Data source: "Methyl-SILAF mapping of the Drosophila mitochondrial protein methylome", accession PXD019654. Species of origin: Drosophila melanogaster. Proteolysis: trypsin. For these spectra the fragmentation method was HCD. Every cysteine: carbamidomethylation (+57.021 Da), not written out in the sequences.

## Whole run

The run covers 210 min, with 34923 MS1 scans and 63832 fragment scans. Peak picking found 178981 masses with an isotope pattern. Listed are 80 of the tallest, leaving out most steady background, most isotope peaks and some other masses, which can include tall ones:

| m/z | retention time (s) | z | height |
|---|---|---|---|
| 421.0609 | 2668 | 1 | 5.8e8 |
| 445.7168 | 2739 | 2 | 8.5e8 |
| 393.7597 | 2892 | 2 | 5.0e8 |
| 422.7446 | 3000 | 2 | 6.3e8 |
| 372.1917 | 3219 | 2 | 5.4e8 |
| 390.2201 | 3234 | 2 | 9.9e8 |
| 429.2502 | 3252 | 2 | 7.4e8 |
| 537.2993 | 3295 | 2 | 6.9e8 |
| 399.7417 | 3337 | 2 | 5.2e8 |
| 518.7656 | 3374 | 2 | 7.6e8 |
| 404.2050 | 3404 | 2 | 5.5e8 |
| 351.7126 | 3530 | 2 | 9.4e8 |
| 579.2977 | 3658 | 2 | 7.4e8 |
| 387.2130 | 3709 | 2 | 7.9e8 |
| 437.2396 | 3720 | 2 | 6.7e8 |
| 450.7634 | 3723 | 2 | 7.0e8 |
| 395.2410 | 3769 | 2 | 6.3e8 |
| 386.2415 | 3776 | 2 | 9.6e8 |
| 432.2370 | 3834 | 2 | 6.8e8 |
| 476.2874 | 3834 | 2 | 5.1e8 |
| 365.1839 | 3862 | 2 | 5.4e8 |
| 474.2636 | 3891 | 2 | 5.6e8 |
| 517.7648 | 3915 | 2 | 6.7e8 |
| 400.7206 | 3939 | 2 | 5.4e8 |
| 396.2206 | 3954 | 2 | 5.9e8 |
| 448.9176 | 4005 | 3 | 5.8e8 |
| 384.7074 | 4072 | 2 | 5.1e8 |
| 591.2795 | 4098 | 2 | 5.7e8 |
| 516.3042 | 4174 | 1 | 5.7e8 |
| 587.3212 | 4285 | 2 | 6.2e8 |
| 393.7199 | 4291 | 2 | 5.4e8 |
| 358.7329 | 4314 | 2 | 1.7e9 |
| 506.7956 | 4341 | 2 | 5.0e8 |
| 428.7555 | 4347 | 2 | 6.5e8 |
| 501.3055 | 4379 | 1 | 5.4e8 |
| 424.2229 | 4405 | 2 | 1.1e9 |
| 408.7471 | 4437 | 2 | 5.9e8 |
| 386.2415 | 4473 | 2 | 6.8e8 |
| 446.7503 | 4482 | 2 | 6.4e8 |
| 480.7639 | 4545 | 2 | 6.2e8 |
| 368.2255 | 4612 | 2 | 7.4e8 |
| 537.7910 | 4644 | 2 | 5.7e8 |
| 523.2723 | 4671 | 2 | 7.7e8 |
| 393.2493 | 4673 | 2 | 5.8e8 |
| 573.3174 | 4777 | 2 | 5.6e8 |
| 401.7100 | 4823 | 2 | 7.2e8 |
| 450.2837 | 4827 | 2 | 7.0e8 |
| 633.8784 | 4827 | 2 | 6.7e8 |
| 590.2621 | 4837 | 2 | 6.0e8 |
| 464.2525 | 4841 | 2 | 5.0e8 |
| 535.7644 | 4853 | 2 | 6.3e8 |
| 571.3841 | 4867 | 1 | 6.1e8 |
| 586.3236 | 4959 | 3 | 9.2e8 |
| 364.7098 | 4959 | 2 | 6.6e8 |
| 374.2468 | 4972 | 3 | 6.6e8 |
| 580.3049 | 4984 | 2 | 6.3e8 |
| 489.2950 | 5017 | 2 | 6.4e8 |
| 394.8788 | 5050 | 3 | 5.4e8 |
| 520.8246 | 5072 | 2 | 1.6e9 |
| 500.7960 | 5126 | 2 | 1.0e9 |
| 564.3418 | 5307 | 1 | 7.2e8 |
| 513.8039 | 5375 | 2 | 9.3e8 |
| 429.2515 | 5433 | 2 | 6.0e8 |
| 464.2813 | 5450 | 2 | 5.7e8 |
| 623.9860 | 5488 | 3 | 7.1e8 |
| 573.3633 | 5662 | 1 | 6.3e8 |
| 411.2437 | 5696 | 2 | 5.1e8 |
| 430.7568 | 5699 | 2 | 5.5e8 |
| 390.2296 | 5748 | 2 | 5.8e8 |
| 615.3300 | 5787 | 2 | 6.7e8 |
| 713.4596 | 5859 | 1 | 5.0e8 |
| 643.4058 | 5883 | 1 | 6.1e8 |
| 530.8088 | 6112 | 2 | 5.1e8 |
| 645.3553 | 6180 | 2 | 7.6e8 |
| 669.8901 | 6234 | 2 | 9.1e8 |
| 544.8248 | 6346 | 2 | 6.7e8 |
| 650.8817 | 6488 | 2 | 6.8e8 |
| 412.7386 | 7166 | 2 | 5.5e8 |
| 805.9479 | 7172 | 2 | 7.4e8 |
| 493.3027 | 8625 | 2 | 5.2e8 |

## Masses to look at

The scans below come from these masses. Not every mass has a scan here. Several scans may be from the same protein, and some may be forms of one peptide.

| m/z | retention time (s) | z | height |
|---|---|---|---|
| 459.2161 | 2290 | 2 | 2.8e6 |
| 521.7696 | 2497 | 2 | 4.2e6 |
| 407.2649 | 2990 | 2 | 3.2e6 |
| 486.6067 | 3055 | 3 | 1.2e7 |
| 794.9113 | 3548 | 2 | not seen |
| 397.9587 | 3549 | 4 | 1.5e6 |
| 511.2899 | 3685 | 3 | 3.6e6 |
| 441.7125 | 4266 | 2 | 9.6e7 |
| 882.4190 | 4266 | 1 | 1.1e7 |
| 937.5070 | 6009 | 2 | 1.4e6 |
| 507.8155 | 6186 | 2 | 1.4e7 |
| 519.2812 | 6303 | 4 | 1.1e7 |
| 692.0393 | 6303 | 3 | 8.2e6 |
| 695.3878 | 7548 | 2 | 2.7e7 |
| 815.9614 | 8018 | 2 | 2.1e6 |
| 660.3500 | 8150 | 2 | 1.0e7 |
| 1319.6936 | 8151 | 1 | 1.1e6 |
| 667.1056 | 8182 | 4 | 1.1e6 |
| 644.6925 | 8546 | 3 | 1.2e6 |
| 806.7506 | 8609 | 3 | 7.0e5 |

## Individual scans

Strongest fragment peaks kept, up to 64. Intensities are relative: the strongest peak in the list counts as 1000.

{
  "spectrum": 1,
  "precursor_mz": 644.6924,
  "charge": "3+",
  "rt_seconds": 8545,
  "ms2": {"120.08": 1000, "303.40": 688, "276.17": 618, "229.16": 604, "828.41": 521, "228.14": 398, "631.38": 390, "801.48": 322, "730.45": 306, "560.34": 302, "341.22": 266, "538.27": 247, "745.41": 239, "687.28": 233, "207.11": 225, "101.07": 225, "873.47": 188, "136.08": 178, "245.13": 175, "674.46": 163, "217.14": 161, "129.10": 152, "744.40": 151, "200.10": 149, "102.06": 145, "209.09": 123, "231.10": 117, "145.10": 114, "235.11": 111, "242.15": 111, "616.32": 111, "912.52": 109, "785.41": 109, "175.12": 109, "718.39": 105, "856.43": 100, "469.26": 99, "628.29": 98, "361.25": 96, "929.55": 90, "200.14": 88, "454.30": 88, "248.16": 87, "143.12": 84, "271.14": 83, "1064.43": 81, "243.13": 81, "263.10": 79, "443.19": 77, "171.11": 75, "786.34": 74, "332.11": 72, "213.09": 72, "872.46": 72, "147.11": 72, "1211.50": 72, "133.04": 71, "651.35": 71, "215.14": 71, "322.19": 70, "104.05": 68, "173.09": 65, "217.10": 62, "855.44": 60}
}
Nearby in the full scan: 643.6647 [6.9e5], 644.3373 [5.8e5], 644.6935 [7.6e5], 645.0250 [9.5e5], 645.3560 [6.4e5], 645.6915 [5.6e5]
Fragment matches: 147.11 (y1) | 248.16 (y2) | 361.25 (y3) | 560.34 (y5) | 631.38 (y6) | 730.45 (y7) | 801.48 (y8) | 929.55 (y9) | 228.14 (b2) | 341.22 (b3) | 454.30 (b4) | 785.41 (b7) | 129.10 (y1-H2O) | 912.52 (y9-NH3) | 200.14 (a2) | 242.15 (int(AVA)) | 271.14 (int(AQA)) | 332.11 (int(SED)) | 101.07 (imm Q) | 102.06 (imm E) | 120.08 (imm F)
Candidates, best first: {"LNLLSEDFAQAVAAQLTK": "90%"}

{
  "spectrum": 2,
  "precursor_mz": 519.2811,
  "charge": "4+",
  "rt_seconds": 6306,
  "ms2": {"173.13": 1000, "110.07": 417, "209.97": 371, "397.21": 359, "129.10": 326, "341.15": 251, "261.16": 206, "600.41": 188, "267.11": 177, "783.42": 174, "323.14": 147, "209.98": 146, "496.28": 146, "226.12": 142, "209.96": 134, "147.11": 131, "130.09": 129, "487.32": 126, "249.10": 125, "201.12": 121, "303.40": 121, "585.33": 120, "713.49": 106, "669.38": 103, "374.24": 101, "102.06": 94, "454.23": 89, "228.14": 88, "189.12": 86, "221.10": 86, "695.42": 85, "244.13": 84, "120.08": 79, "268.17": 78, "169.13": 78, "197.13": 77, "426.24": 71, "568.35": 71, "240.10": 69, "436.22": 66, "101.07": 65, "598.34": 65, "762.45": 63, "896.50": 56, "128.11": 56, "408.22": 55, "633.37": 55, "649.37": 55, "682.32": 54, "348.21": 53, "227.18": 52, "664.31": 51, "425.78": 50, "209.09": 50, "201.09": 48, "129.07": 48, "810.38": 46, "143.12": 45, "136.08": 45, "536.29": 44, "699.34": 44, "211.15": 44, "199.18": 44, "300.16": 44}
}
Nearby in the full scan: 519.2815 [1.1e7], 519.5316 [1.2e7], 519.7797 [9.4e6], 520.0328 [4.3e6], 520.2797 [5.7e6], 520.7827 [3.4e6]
Fragment matches: 147.11 (y1) | 261.16 (y2) | 374.24 (y3) | 487.32 (y4) | 600.41 (y5) | 713.49 (y6) | 425.78 (y7++) | 568.35 (y10++) | 201.12 (b2) | 682.32 (b6) | 810.38 (b7) | 129.10 (y1-H2O) | 130.09 (y1-NH3) | 244.13 (y2-NH3) | 664.31 (b6-H2O) | 173.13 (a2) | 300.16 (int(EGL)) | 101.07 (imm Q) | 102.06 (imm E) | 110.07 (imm H)
Candidates, best first: {"SLEHTNQEGLDHILLLNK": "99%"}

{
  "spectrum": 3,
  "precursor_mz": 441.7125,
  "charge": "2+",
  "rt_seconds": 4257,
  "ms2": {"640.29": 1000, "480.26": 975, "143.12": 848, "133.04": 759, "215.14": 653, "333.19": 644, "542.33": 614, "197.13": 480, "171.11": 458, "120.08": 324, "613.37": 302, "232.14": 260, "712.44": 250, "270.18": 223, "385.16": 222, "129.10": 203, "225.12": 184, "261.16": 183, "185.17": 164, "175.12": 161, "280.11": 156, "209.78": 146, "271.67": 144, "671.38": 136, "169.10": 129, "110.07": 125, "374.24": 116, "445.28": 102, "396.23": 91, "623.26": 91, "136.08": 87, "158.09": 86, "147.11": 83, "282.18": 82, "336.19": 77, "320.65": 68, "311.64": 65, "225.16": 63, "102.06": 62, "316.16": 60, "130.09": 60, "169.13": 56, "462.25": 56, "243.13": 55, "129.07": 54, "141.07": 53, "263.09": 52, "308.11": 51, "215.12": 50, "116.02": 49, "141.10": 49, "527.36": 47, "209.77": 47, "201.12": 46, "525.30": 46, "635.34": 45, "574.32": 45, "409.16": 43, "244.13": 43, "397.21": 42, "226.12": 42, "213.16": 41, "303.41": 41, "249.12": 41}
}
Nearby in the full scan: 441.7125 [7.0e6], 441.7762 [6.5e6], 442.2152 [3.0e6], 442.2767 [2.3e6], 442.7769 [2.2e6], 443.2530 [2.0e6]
Fragment matches: 175.12 (y1) | 232.14 (y2) | 333.19 (y3) | 480.26 (y4) | 640.29 (y5) | 320.65 (y5++) | 243.13 (b2) | 158.09 (y1-NH3) | 215.12 (y2-NH3) | 316.16 (y3-NH3) | 462.25 (y4-H2O) | 623.26 (y5-NH3) | 311.64 (y5-H2O++) | 225.12 (b2-H2O) | 385.16 (b3-H2O) | 102.06 (a1) | 215.14 (a2) | 249.12 (int(FT)) | 280.11 (int(CF-CO)) | 308.11 (int(CF)) | 409.16 (int(CFT)) | 120.08 (imm F) | 133.04 (imm C(cam))
Candidates, best first: {"ELCFTGR": "99%"}

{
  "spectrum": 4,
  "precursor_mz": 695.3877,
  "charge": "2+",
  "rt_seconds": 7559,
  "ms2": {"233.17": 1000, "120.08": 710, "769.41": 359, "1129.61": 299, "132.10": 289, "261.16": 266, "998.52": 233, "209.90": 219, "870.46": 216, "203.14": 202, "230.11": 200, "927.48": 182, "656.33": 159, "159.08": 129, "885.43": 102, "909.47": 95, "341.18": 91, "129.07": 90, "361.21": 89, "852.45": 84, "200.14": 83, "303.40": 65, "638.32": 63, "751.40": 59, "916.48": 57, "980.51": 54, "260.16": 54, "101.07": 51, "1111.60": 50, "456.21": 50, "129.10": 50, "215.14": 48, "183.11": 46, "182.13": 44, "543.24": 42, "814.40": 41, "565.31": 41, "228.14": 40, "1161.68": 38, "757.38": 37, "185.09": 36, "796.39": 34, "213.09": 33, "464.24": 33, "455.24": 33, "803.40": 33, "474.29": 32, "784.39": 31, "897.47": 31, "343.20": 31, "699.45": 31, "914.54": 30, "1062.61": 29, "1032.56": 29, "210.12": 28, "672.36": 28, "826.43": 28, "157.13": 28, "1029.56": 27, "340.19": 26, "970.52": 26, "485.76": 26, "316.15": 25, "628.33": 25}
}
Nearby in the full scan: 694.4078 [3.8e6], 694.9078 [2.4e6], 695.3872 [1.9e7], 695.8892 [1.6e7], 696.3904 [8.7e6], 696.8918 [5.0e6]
Fragment matches: 132.10 (y1) | 203.14 (y2) | 260.16 (y3) | 361.21 (y4) | 474.29 (y5) | 1032.56 (y10) | 1129.61 (y11) | 565.31 (y11++) | 261.16 (b2) | 803.40 (b7) | 916.48 (b8) | 1029.56 (b9) | 343.20 (y4-H2O) | 1111.60 (y11-H2O) | 233.17 (a2) | 101.07 (int(GA-CO)) | 129.07 (int(GA)) | 159.08 (int(TG)) | 185.09 (int(PD-CO)) | 213.09 (int(PD)) | 215.14 (int(LT)) | 230.11 (int(TGA)) | 316.15 (int(DSL)) | 341.18 (int(PDK)) | 456.21 (int(PDKD)) | 543.24 (int(PDKDS)) | 656.33 (int(PDKDSL)) | 120.08 (imm F)
Candidates, best first: {"LFPDKDSLLTGAL": "99%"}

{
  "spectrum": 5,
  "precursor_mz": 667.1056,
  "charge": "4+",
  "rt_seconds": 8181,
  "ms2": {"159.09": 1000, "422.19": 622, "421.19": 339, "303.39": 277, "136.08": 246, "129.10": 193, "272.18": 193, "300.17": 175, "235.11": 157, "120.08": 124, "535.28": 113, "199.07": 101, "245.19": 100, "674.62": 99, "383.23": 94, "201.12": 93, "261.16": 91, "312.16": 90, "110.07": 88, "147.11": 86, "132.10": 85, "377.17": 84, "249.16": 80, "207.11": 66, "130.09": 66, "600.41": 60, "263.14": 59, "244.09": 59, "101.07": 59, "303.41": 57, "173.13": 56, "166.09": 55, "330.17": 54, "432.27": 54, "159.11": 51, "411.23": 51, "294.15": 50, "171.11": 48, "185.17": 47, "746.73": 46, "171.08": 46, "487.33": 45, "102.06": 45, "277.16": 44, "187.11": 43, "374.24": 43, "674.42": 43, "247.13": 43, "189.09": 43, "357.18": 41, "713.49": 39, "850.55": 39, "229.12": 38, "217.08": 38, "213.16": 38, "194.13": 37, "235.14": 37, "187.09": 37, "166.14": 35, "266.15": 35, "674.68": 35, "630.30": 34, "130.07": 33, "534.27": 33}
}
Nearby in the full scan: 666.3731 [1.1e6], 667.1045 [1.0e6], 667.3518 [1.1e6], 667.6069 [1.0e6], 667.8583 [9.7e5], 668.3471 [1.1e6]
Relative to scan 2, the neutral mass is about 591.30 Da heavier. Shared peaks include scan 2's y1, y2, y3, y4, y5 and y6.
Fragment matches: 147.11 (y1) | 261.16 (y2) | 374.24 (y3) | 487.33 (y4) | 600.41 (y5) | 713.49 (y6) | 850.55 (y7) | 217.08 (b2) | 330.17 (b3) | 129.10 (y1-H2O) | 130.09 (y1-NH3) | 199.07 (b2-H2O) | 312.16 (b3-H2O) | 411.23 (b4-H2O) | 102.06 (a1) | 189.09 (a2) | 101.07 (imm Q) | 110.07 (imm H) | 136.08 (imm Y)
Candidates, best first: {"ESLVYSLEHTNQEGLDHILLLNK": "90%"}

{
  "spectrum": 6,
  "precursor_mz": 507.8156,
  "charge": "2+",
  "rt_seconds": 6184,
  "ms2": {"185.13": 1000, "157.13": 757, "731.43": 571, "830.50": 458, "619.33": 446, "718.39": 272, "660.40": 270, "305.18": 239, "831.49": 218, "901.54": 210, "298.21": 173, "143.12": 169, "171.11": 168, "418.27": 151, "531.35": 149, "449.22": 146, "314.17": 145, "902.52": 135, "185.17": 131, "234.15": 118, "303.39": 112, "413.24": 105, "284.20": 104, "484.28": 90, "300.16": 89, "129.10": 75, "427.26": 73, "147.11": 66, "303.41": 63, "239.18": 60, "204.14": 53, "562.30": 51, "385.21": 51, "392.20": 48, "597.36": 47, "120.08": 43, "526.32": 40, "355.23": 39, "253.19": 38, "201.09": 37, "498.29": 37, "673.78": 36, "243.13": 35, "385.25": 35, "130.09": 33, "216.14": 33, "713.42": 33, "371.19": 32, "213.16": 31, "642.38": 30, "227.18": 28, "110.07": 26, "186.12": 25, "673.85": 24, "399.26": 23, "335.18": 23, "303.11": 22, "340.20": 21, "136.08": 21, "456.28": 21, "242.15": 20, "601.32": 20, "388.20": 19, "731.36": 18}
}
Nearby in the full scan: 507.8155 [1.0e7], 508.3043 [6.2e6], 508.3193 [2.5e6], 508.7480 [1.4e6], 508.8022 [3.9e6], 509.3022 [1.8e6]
Fragment matches: 147.11 (y1) | 234.15 (y2) | 305.18 (y3) | 418.27 (y4) | 531.35 (y5) | 660.40 (y6) | 731.43 (y7) | 830.50 (y8) | 901.54 (y9) | 185.13 (b2) | 284.20 (b3) | 355.23 (b4) | 484.28 (b5) | 597.36 (b6) | 129.10 (y1-H2O) | 130.09 (y1-NH3) | 216.14 (y2-H2O) | 642.38 (y6-H2O) | 713.42 (y7-H2O) | 157.13 (a2) | 456.28 (a5) | 143.12 (int(AV-CO)) | 171.11 (int(AV)) | 201.09 (int(AE)) | 227.18 (int(LI)) | 242.15 (int(AVA)) | 243.13 (int(EL)) | 298.21 (int(LIA)) | 300.16 (int(VAE)) | 314.17 (int(AEL)) | 371.19 (int(AVAE)) | 385.25 (int(LIAS)) | 413.24 (int(VAEL)) | 427.26 (int(AELI))
Candidates, best first: {"LAVAELIASK": "99%"}

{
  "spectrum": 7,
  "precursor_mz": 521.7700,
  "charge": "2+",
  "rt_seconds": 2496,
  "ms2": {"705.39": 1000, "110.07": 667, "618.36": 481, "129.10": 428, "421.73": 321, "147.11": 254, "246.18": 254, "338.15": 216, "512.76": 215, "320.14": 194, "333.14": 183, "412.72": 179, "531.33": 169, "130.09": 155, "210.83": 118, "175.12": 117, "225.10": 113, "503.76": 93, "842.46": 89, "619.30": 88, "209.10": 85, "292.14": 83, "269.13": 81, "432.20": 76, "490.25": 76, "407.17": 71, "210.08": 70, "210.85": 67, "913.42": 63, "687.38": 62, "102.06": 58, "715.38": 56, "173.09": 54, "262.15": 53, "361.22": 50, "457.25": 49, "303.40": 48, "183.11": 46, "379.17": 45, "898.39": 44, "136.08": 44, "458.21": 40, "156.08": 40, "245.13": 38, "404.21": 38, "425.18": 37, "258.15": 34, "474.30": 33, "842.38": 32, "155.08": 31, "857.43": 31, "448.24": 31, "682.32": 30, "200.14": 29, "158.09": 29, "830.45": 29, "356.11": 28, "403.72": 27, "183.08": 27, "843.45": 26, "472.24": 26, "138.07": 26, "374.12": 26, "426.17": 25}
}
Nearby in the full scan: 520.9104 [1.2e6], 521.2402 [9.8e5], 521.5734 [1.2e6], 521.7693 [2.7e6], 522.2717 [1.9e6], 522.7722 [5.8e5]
Fragment matches: 175.12 (y1) | 262.15 (y2) | 361.22 (y3) | 474.30 (y4) | 531.33 (y5) | 618.36 (y6) | 705.39 (y7) | 421.73 (y8++) | 457.25 (y9++) | 338.15 (b3) | 425.18 (b4) | 682.32 (b7) | 158.09 (y1-NH3) | 245.13 (y2-NH3) | 687.38 (y7-H2O) | 412.72 (y8-H2O++) | 448.24 (y9-H2O++) | 183.08 (b2-H2O) | 320.14 (b3-H2O) | 407.17 (b4-H2O) | 102.06 (a1) | 173.09 (a2) | 512.76 (precursor-H2O++) | 209.10 (int(AH)) | 225.10 (int(HS)) | 258.15 (int(SGL)) | 110.07 (imm H)
Candidates, best first: {"EAHSSGLVSR": "99%"}

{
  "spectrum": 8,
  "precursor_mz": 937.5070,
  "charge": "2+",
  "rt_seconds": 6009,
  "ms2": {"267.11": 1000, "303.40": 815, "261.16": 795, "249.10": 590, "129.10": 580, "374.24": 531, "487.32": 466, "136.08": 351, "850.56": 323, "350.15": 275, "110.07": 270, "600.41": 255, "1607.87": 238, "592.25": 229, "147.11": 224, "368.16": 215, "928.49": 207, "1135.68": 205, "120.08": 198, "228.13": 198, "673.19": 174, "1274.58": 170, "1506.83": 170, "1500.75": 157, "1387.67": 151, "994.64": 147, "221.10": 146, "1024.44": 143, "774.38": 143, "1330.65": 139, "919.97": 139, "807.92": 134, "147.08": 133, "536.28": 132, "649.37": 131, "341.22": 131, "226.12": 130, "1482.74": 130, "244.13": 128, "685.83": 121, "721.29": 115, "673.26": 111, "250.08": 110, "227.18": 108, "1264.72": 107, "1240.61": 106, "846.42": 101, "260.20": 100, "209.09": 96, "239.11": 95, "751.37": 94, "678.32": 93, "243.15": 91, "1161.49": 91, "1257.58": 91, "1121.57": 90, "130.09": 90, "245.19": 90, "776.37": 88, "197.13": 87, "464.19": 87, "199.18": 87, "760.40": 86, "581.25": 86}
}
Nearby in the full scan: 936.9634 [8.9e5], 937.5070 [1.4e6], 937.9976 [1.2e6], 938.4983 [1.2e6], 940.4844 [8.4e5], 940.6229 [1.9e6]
Against scan 2, the neutral mass is about 200.10 Da lighter. Shared peaks include scan 2's y1, y2, y3, y4 and y5.
Fragment matches: 147.11 (y1) | 261.16 (y2) | 374.24 (y3) | 487.32 (y4) | 600.41 (y5) | 850.56 (y7) | 1135.68 (y10) | 1264.72 (y11) | 1506.83 (y13) | 1607.87 (y14) | 267.11 (b2) | 368.16 (b3) | 1024.44 (b9) | 1161.49 (b10) | 581.25 (b10++) | 1274.58 (b11) | 1387.67 (b12) | 1500.75 (b13) | 129.10 (y1-H2O) | 130.09 (y1-NH3) | 243.15 (y2-H2O) | 244.13 (y2-NH3) | 249.10 (b2-H2O) | 350.15 (b3-H2O) | 464.19 (b4-H2O) | 592.25 (b5-H2O) | 721.29 (b6-H2O) | 1482.74 (b13-H2O) | 239.11 (a2) | 928.49 (precursor-H2O++) | 199.18 (int(IL-CO)) | 227.18 (int(IL)) | 228.13 (int(LN)) | 341.22 (int(LLN)) | 110.07 (imm H)
Candidates, best first: {"EHTNQEGLDHILLLNK": "90%"}

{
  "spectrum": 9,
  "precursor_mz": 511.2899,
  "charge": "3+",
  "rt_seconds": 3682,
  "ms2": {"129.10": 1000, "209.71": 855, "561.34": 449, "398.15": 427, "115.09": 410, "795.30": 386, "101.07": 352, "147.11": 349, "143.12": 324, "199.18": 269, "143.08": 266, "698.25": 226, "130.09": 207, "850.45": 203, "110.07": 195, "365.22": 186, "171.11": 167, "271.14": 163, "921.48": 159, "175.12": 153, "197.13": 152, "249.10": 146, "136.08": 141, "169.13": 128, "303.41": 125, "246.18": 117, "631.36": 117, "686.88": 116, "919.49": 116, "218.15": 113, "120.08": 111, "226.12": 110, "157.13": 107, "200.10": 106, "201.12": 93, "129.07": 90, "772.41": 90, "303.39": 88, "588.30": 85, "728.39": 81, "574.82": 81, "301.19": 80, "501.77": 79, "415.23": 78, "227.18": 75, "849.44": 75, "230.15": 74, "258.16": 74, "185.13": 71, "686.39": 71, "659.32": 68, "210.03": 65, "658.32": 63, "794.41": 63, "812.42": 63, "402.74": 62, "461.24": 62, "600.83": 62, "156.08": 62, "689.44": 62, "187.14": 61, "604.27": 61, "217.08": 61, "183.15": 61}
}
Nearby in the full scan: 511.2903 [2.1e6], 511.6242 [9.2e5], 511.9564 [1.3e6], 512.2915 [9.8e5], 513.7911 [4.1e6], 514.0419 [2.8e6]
Fragment matches: 147.11 (y1) | 218.15 (y2) | 365.22 (y3) | 561.34 (y5) | 689.44 (y6) | 402.74 (y7++) | 919.49 (y8) | 574.82 (y10++) | 631.36 (y11++) | 143.08 (b2) | 271.14 (b3) | 728.39 (b7) | 129.10 (y1-H2O) | 130.09 (y1-NH3) | 201.12 (y2-NH3) | 686.39 (y12-H2O++) | 686.88 (y12-NH3++) | 115.09 (a2) | 415.23 (int(PVFA)) | 101.07 (imm Q) | 120.08 (imm F)
Candidates, best first: {"AAQLTKDDKPVFAK": "99%"}

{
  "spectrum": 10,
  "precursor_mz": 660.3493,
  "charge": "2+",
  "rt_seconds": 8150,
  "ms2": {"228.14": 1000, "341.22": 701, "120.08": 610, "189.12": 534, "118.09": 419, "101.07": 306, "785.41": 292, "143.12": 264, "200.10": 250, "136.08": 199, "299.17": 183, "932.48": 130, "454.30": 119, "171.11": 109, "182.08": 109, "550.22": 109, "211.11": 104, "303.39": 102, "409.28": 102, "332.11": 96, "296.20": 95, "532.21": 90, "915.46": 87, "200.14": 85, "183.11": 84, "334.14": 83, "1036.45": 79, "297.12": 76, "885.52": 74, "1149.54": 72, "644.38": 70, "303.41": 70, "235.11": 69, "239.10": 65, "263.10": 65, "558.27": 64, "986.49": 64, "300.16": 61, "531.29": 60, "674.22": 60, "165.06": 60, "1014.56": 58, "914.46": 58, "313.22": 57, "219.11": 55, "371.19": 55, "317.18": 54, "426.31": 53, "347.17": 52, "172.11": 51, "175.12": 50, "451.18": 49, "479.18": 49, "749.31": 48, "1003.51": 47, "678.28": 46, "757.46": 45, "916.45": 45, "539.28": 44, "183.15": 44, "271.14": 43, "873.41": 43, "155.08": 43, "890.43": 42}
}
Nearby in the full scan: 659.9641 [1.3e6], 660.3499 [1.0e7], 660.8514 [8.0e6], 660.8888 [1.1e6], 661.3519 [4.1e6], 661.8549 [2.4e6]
Relative to scan 1, this peptide measures about 612.37 Da lighter. The peaks in common include that scan's b2, b3, b4 and b7. Moved by the same mass: that scan's y9 to 317.18 (y3 here).
Fragment matches: 118.09 (y1) | 189.12 (y2) | 317.18 (y3) | 228.14 (b2) | 341.22 (b3) | 454.30 (b4) | 785.41 (b7) | 932.48 (b8) | 1003.51 (b9) | 171.11 (y2-H2O) | 299.17 (y3-H2O) | 300.16 (y3-NH3) | 371.19 (y4-NH3) | 211.11 (b2-NH3) | 914.46 (b8-H2O) | 915.46 (b8-NH3) | 986.49 (b9-NH3) | 200.14 (a2) | 313.22 (a3) | 426.31 (a4) | 172.11 (int(AQ-CO)) | 200.10 (int(AQ)) | 219.11 (int(FA)) | 235.11 (int(DF-CO)) | 263.10 (int(DF)) | 271.14 (int(AQA)) | 332.11 (int(SED)) | 334.14 (int(DFA)) | 347.17 (int(FAQ)) | 479.18 (int(SEDF)) | 101.07 (imm Q) | 120.08 (imm F)
Candidates, best first: {"LNLLSEDFAQAV": "99%"}

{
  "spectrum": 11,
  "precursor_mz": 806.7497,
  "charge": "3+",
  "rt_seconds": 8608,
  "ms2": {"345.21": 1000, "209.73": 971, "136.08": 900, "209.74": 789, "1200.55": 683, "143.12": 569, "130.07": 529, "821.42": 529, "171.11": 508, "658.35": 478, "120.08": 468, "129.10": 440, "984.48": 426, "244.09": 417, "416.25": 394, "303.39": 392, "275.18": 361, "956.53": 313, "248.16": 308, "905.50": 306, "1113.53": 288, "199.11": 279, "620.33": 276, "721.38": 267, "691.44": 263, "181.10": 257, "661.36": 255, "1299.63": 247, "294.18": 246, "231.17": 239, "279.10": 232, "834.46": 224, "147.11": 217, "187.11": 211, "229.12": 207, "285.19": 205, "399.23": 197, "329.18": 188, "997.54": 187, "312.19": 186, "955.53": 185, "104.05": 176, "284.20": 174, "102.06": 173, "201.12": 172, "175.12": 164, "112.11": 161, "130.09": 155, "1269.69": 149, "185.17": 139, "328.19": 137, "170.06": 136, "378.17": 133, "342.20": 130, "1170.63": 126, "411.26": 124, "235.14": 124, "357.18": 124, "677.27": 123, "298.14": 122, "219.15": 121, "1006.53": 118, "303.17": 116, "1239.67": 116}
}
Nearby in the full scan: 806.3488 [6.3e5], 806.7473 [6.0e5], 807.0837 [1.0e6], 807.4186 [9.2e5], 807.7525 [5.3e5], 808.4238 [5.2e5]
Fragment matches: 147.11 (y1) | 248.16 (y2) | 345.21 (y3) | 416.25 (y4) | 658.35 (y6) | 821.42 (y7) | 984.48 (y8) | 1113.53 (y9) | 1200.55 (y10) | 1299.63 (y11) | 171.11 (b2) | 284.20 (b3) | 399.23 (b4) | 661.36 (b6) | 1006.53 (b9) | 129.10 (y1-H2O) | 130.09 (y1-NH3) | 328.19 (y3-NH3) | 143.12 (a2) | 181.10 (int(PT-H2O)) | 187.11 (int(VS)) | 199.11 (int(PT)) | 201.12 (int(LD-CO)) | 229.12 (int(LD)) | 279.10 (int(DY)) | 294.18 (int(PTI-H2O)) | 312.19 (int(PTI)) | 342.20 (int(LLD)) | 378.17 (int(DYV)) | 411.26 (int(PTIV)) | 102.06 (imm E) | 120.08 (imm F) | 136.08 (imm Y)
Candidates, best first: {"GLLDYVFPTIVSEYYNQAPTK": "99%"}

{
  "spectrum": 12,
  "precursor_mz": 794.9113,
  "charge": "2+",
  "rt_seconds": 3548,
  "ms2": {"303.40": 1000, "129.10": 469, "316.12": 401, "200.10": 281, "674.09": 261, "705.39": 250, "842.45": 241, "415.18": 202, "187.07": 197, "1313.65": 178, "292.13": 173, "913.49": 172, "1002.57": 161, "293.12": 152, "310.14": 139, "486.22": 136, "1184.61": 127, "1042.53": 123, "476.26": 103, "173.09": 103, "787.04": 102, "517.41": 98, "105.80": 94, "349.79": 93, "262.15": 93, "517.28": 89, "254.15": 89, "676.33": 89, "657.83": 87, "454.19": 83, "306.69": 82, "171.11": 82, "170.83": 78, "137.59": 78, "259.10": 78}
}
Fragment matches: 262.15 (y2) | 705.39 (y7) | 842.45 (y8) | 913.49 (y9) | 1042.53 (y10) | 1184.61 (y12) | 1313.65 (y13) | 476.26 (b4) | 676.33 (b6)
Candidates, best first: {"KFEAAEAHSSGLVSR": "99%"}

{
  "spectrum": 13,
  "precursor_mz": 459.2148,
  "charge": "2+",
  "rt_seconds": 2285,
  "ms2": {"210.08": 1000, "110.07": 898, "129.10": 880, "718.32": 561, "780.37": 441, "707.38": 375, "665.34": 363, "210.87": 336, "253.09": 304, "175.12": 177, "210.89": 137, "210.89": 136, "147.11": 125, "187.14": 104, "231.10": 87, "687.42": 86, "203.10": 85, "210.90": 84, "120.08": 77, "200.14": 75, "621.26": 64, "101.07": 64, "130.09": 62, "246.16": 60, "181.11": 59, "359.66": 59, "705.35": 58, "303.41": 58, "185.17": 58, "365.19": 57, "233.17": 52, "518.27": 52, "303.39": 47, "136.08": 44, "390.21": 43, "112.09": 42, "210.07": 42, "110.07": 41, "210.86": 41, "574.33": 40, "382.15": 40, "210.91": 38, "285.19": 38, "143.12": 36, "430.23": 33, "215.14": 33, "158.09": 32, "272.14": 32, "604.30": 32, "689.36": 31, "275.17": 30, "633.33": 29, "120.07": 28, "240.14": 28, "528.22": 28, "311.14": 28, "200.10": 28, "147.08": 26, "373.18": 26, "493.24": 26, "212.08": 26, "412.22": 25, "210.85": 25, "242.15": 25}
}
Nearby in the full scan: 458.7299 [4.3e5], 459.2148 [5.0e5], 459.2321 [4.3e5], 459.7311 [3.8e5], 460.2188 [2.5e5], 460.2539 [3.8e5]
Fragment matches: 175.12 (y1) | 390.21 (y3) | 518.27 (y4) | 665.34 (y5) | 780.37 (y6) | 253.09 (b2) | 528.22 (b4) | 158.09 (y1-NH3) | 272.14 (y2-NH3) | 373.18 (y3-NH3) | 382.15 (b3-H2O) | 101.07 (imm Q) | 110.07 (imm H) | 112.09 (imm R-NH3) | 120.08 (imm F)
Candidates, best first: {"HDFQTNR": "99%"}

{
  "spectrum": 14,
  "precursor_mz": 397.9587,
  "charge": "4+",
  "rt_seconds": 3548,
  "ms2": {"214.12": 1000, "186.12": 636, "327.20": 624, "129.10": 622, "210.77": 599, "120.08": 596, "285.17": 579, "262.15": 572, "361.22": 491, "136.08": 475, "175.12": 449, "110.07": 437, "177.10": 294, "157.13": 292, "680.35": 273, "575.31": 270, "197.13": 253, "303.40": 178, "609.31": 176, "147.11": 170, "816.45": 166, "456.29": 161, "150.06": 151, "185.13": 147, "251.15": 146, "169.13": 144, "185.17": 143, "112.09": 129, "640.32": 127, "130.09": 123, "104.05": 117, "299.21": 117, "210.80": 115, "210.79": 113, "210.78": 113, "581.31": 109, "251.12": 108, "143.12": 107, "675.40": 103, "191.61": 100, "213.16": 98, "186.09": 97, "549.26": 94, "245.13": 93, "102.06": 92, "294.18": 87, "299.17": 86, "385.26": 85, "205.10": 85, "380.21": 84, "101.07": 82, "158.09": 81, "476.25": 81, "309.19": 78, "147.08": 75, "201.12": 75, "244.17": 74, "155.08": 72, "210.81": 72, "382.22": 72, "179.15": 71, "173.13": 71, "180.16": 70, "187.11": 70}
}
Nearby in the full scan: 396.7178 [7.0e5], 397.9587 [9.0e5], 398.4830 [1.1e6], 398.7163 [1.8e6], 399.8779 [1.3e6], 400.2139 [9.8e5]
Relative to scan 7, the neutral mass is about 546.28 Da heavier. Recurring here: scan 7's y1, y2 and y3.
Fragment matches: 175.12 (y1) | 262.15 (y2) | 361.22 (y3) | 476.25 (b4) | 158.09 (y1-NH3) | 245.13 (y2-NH3) | 456.29 (y4-H2O) | 549.26 (b11-H2O++) | 102.06 (imm E) | 110.07 (imm H) | 112.09 (imm R-NH3) | 120.08 (imm F)
Candidates, best first: {"KFEAAEAHSSGLVSR": "90%"}

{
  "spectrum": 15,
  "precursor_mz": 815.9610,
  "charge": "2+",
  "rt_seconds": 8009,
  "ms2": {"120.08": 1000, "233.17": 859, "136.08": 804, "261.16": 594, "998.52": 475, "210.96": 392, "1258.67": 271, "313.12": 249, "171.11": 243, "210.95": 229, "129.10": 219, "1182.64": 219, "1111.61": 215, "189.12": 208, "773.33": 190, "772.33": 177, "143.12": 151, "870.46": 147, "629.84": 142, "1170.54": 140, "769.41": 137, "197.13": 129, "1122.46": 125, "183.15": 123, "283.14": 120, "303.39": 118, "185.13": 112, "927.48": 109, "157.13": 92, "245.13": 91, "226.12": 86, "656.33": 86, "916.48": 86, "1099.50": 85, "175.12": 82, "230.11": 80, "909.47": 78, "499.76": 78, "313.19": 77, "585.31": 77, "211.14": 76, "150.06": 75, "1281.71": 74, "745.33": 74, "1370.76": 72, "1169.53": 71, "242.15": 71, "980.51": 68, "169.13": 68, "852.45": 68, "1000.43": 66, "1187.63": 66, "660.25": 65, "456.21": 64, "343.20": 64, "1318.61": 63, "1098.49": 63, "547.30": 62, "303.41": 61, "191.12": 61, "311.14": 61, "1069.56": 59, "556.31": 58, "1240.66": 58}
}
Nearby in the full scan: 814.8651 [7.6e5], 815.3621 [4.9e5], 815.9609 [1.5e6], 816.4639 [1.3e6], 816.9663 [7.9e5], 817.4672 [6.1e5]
Against scan 4, this peptide measures about 241.15 Da heavier. Recurring here: scan 4's b2 and b8. Moved by the same mass: that scan's y11 to 1370.76 (y14 here).
Fragment matches: 189.12 (y2) | 1370.76 (y14) | 261.16 (b2) | 916.48 (b8) | 1187.63 (b11) | 1258.67 (b12) | 629.84 (b12++) | 171.11 (y2-H2O) | 242.15 (y3-H2O) | 585.31 (b11-H2O++) | 1240.66 (b12-H2O) | 233.17 (a2) | 230.11 (int(TGA)) | 313.19 (int(GALA)) | 343.20 (int(LTGA)) | 456.21 (int(PDKD)) | 656.33 (int(PDKDSL)) | 120.08 (imm F)
Candidates, best first: {"LFPDKDSLLTGALAVA": "70%"}

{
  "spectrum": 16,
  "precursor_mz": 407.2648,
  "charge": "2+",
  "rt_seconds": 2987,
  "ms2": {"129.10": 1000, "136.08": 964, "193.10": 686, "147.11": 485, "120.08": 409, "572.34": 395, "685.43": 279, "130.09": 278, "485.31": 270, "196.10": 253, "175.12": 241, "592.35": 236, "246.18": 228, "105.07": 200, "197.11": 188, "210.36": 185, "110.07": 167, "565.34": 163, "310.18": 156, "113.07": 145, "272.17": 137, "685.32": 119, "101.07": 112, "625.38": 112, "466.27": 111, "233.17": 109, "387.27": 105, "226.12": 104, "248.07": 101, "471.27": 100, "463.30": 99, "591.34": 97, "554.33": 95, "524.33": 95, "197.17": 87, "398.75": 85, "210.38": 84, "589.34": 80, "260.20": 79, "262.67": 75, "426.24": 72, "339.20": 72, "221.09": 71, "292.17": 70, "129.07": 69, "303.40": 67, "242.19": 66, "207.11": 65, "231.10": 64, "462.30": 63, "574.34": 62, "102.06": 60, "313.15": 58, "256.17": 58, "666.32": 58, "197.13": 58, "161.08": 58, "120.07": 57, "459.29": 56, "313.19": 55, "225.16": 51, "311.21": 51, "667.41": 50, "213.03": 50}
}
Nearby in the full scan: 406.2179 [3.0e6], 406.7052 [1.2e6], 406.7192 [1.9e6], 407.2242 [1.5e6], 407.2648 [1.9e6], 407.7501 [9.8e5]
Fragment matches: 147.11 (y1) | 260.20 (y2) | 485.31 (y5) | 572.34 (y6) | 685.43 (y7) | 242.19 (b2) | 554.33 (b6) | 667.41 (b7) | 129.10 (y1-H2O) | 130.09 (y1-NH3) | 225.16 (b2-NH3) | 311.21 (b3-H2O) | 466.27 (b5-NH3) | 398.75 (precursor-NH3++) | 226.12 (int(PGA)) | 313.15 (int(SPGA)) | 339.20 (int(PGAL))
Candidates, best first: {"KLSPGALK": "95%"}

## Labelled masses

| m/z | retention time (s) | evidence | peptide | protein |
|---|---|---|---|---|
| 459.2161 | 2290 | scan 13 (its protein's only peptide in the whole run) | HDFQTNR | LYR motif-containing protein 2 (Q6IGM9) (rests on one peptide) |
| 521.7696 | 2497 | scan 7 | EAHSSGLVSR | Delta(3,5)-Delta(2,4)-dienoyl-CoA isomerase, mitochondrial (Q9W5W8) |
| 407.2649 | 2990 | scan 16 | KLSPGALK | Uncharacterized protein (A0A0B4KI23) |
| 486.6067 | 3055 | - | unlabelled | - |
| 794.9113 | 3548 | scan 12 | KFEAAEAHSSGLVSR | Delta(3,5)-Delta(2,4)-dienoyl-CoA isomerase, mitochondrial (Q9W5W8) |
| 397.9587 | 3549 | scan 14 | KFEAAEAHSSGLVSR | Delta(3,5)-Delta(2,4)-dienoyl-CoA isomerase, mitochondrial (Q9W5W8) |
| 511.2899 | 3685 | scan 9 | AAQLTKDDKPVFAK | Delta(3,5)-Delta(2,4)-dienoyl-CoA isomerase, mitochondrial (Q9W5W8) |
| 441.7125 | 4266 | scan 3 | ELCFTGR | Delta(3,5)-Delta(2,4)-dienoyl-CoA isomerase, mitochondrial (Q9W5W8) |
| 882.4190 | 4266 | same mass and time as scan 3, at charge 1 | ELCFTGR | Delta(3,5)-Delta(2,4)-dienoyl-CoA isomerase, mitochondrial (Q9W5W8) |
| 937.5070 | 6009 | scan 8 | EHTNQEGLDHILLLNK | Delta(3,5)-Delta(2,4)-dienoyl-CoA isomerase, mitochondrial (Q9W5W8) |
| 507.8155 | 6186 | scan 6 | LAVAELIASK | Delta(3,5)-Delta(2,4)-dienoyl-CoA isomerase, mitochondrial (Q9W5W8) |
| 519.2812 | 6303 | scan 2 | SLEHTNQEGLDHILLLNK | Delta(3,5)-Delta(2,4)-dienoyl-CoA isomerase, mitochondrial (Q9W5W8) |
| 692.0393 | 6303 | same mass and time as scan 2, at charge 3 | SLEHTNQEGLDHILLLNK | Delta(3,5)-Delta(2,4)-dienoyl-CoA isomerase, mitochondrial (Q9W5W8) |
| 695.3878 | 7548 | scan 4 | LFPDKDSLLTGAL | Delta(3,5)-Delta(2,4)-dienoyl-CoA isomerase, mitochondrial (Q9W5W8) |
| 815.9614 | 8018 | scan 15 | LFPDKDSLLTGALAVA (uncertain) | Delta(3,5)-Delta(2,4)-dienoyl-CoA isomerase, mitochondrial (Q9W5W8), if the peptide is right |
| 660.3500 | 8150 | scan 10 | LNLLSEDFAQAV | Delta(3,5)-Delta(2,4)-dienoyl-CoA isomerase, mitochondrial (Q9W5W8) |
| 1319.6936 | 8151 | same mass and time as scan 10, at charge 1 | LNLLSEDFAQAV | Delta(3,5)-Delta(2,4)-dienoyl-CoA isomerase, mitochondrial (Q9W5W8) |
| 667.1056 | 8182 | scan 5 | ESLVYSLEHTNQEGLDHILLLNK | Delta(3,5)-Delta(2,4)-dienoyl-CoA isomerase, mitochondrial (Q9W5W8) |
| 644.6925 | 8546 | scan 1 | LNLLSEDFAQAVAAQLTK | Delta(3,5)-Delta(2,4)-dienoyl-CoA isomerase, mitochondrial (Q9W5W8) |
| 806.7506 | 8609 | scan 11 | GLLDYVFPTIVSEYYNQAPTK | Uncharacterized protein (A0A0B4KI23) |

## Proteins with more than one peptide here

- Scans 1, 2, 3, 4, 5, 6, 7, 8, 9, 10, 12 and 14: 11 peptides of Delta(3,5)-Delta(2,4)-dienoyl-CoA isomerase, mitochondrial (Dmel\CG9577, Q9W5W8). These scans cover residues 210-253 and 263-311 of its 312 residues. Scan 15 may belong here too.
- Scans 11 and 16: 2 peptides of Uncharacterized protein (BcDNA:RE21592, A0A0B4KI23). These scans cover residues 23-43 and 112-119 of its 123 residues.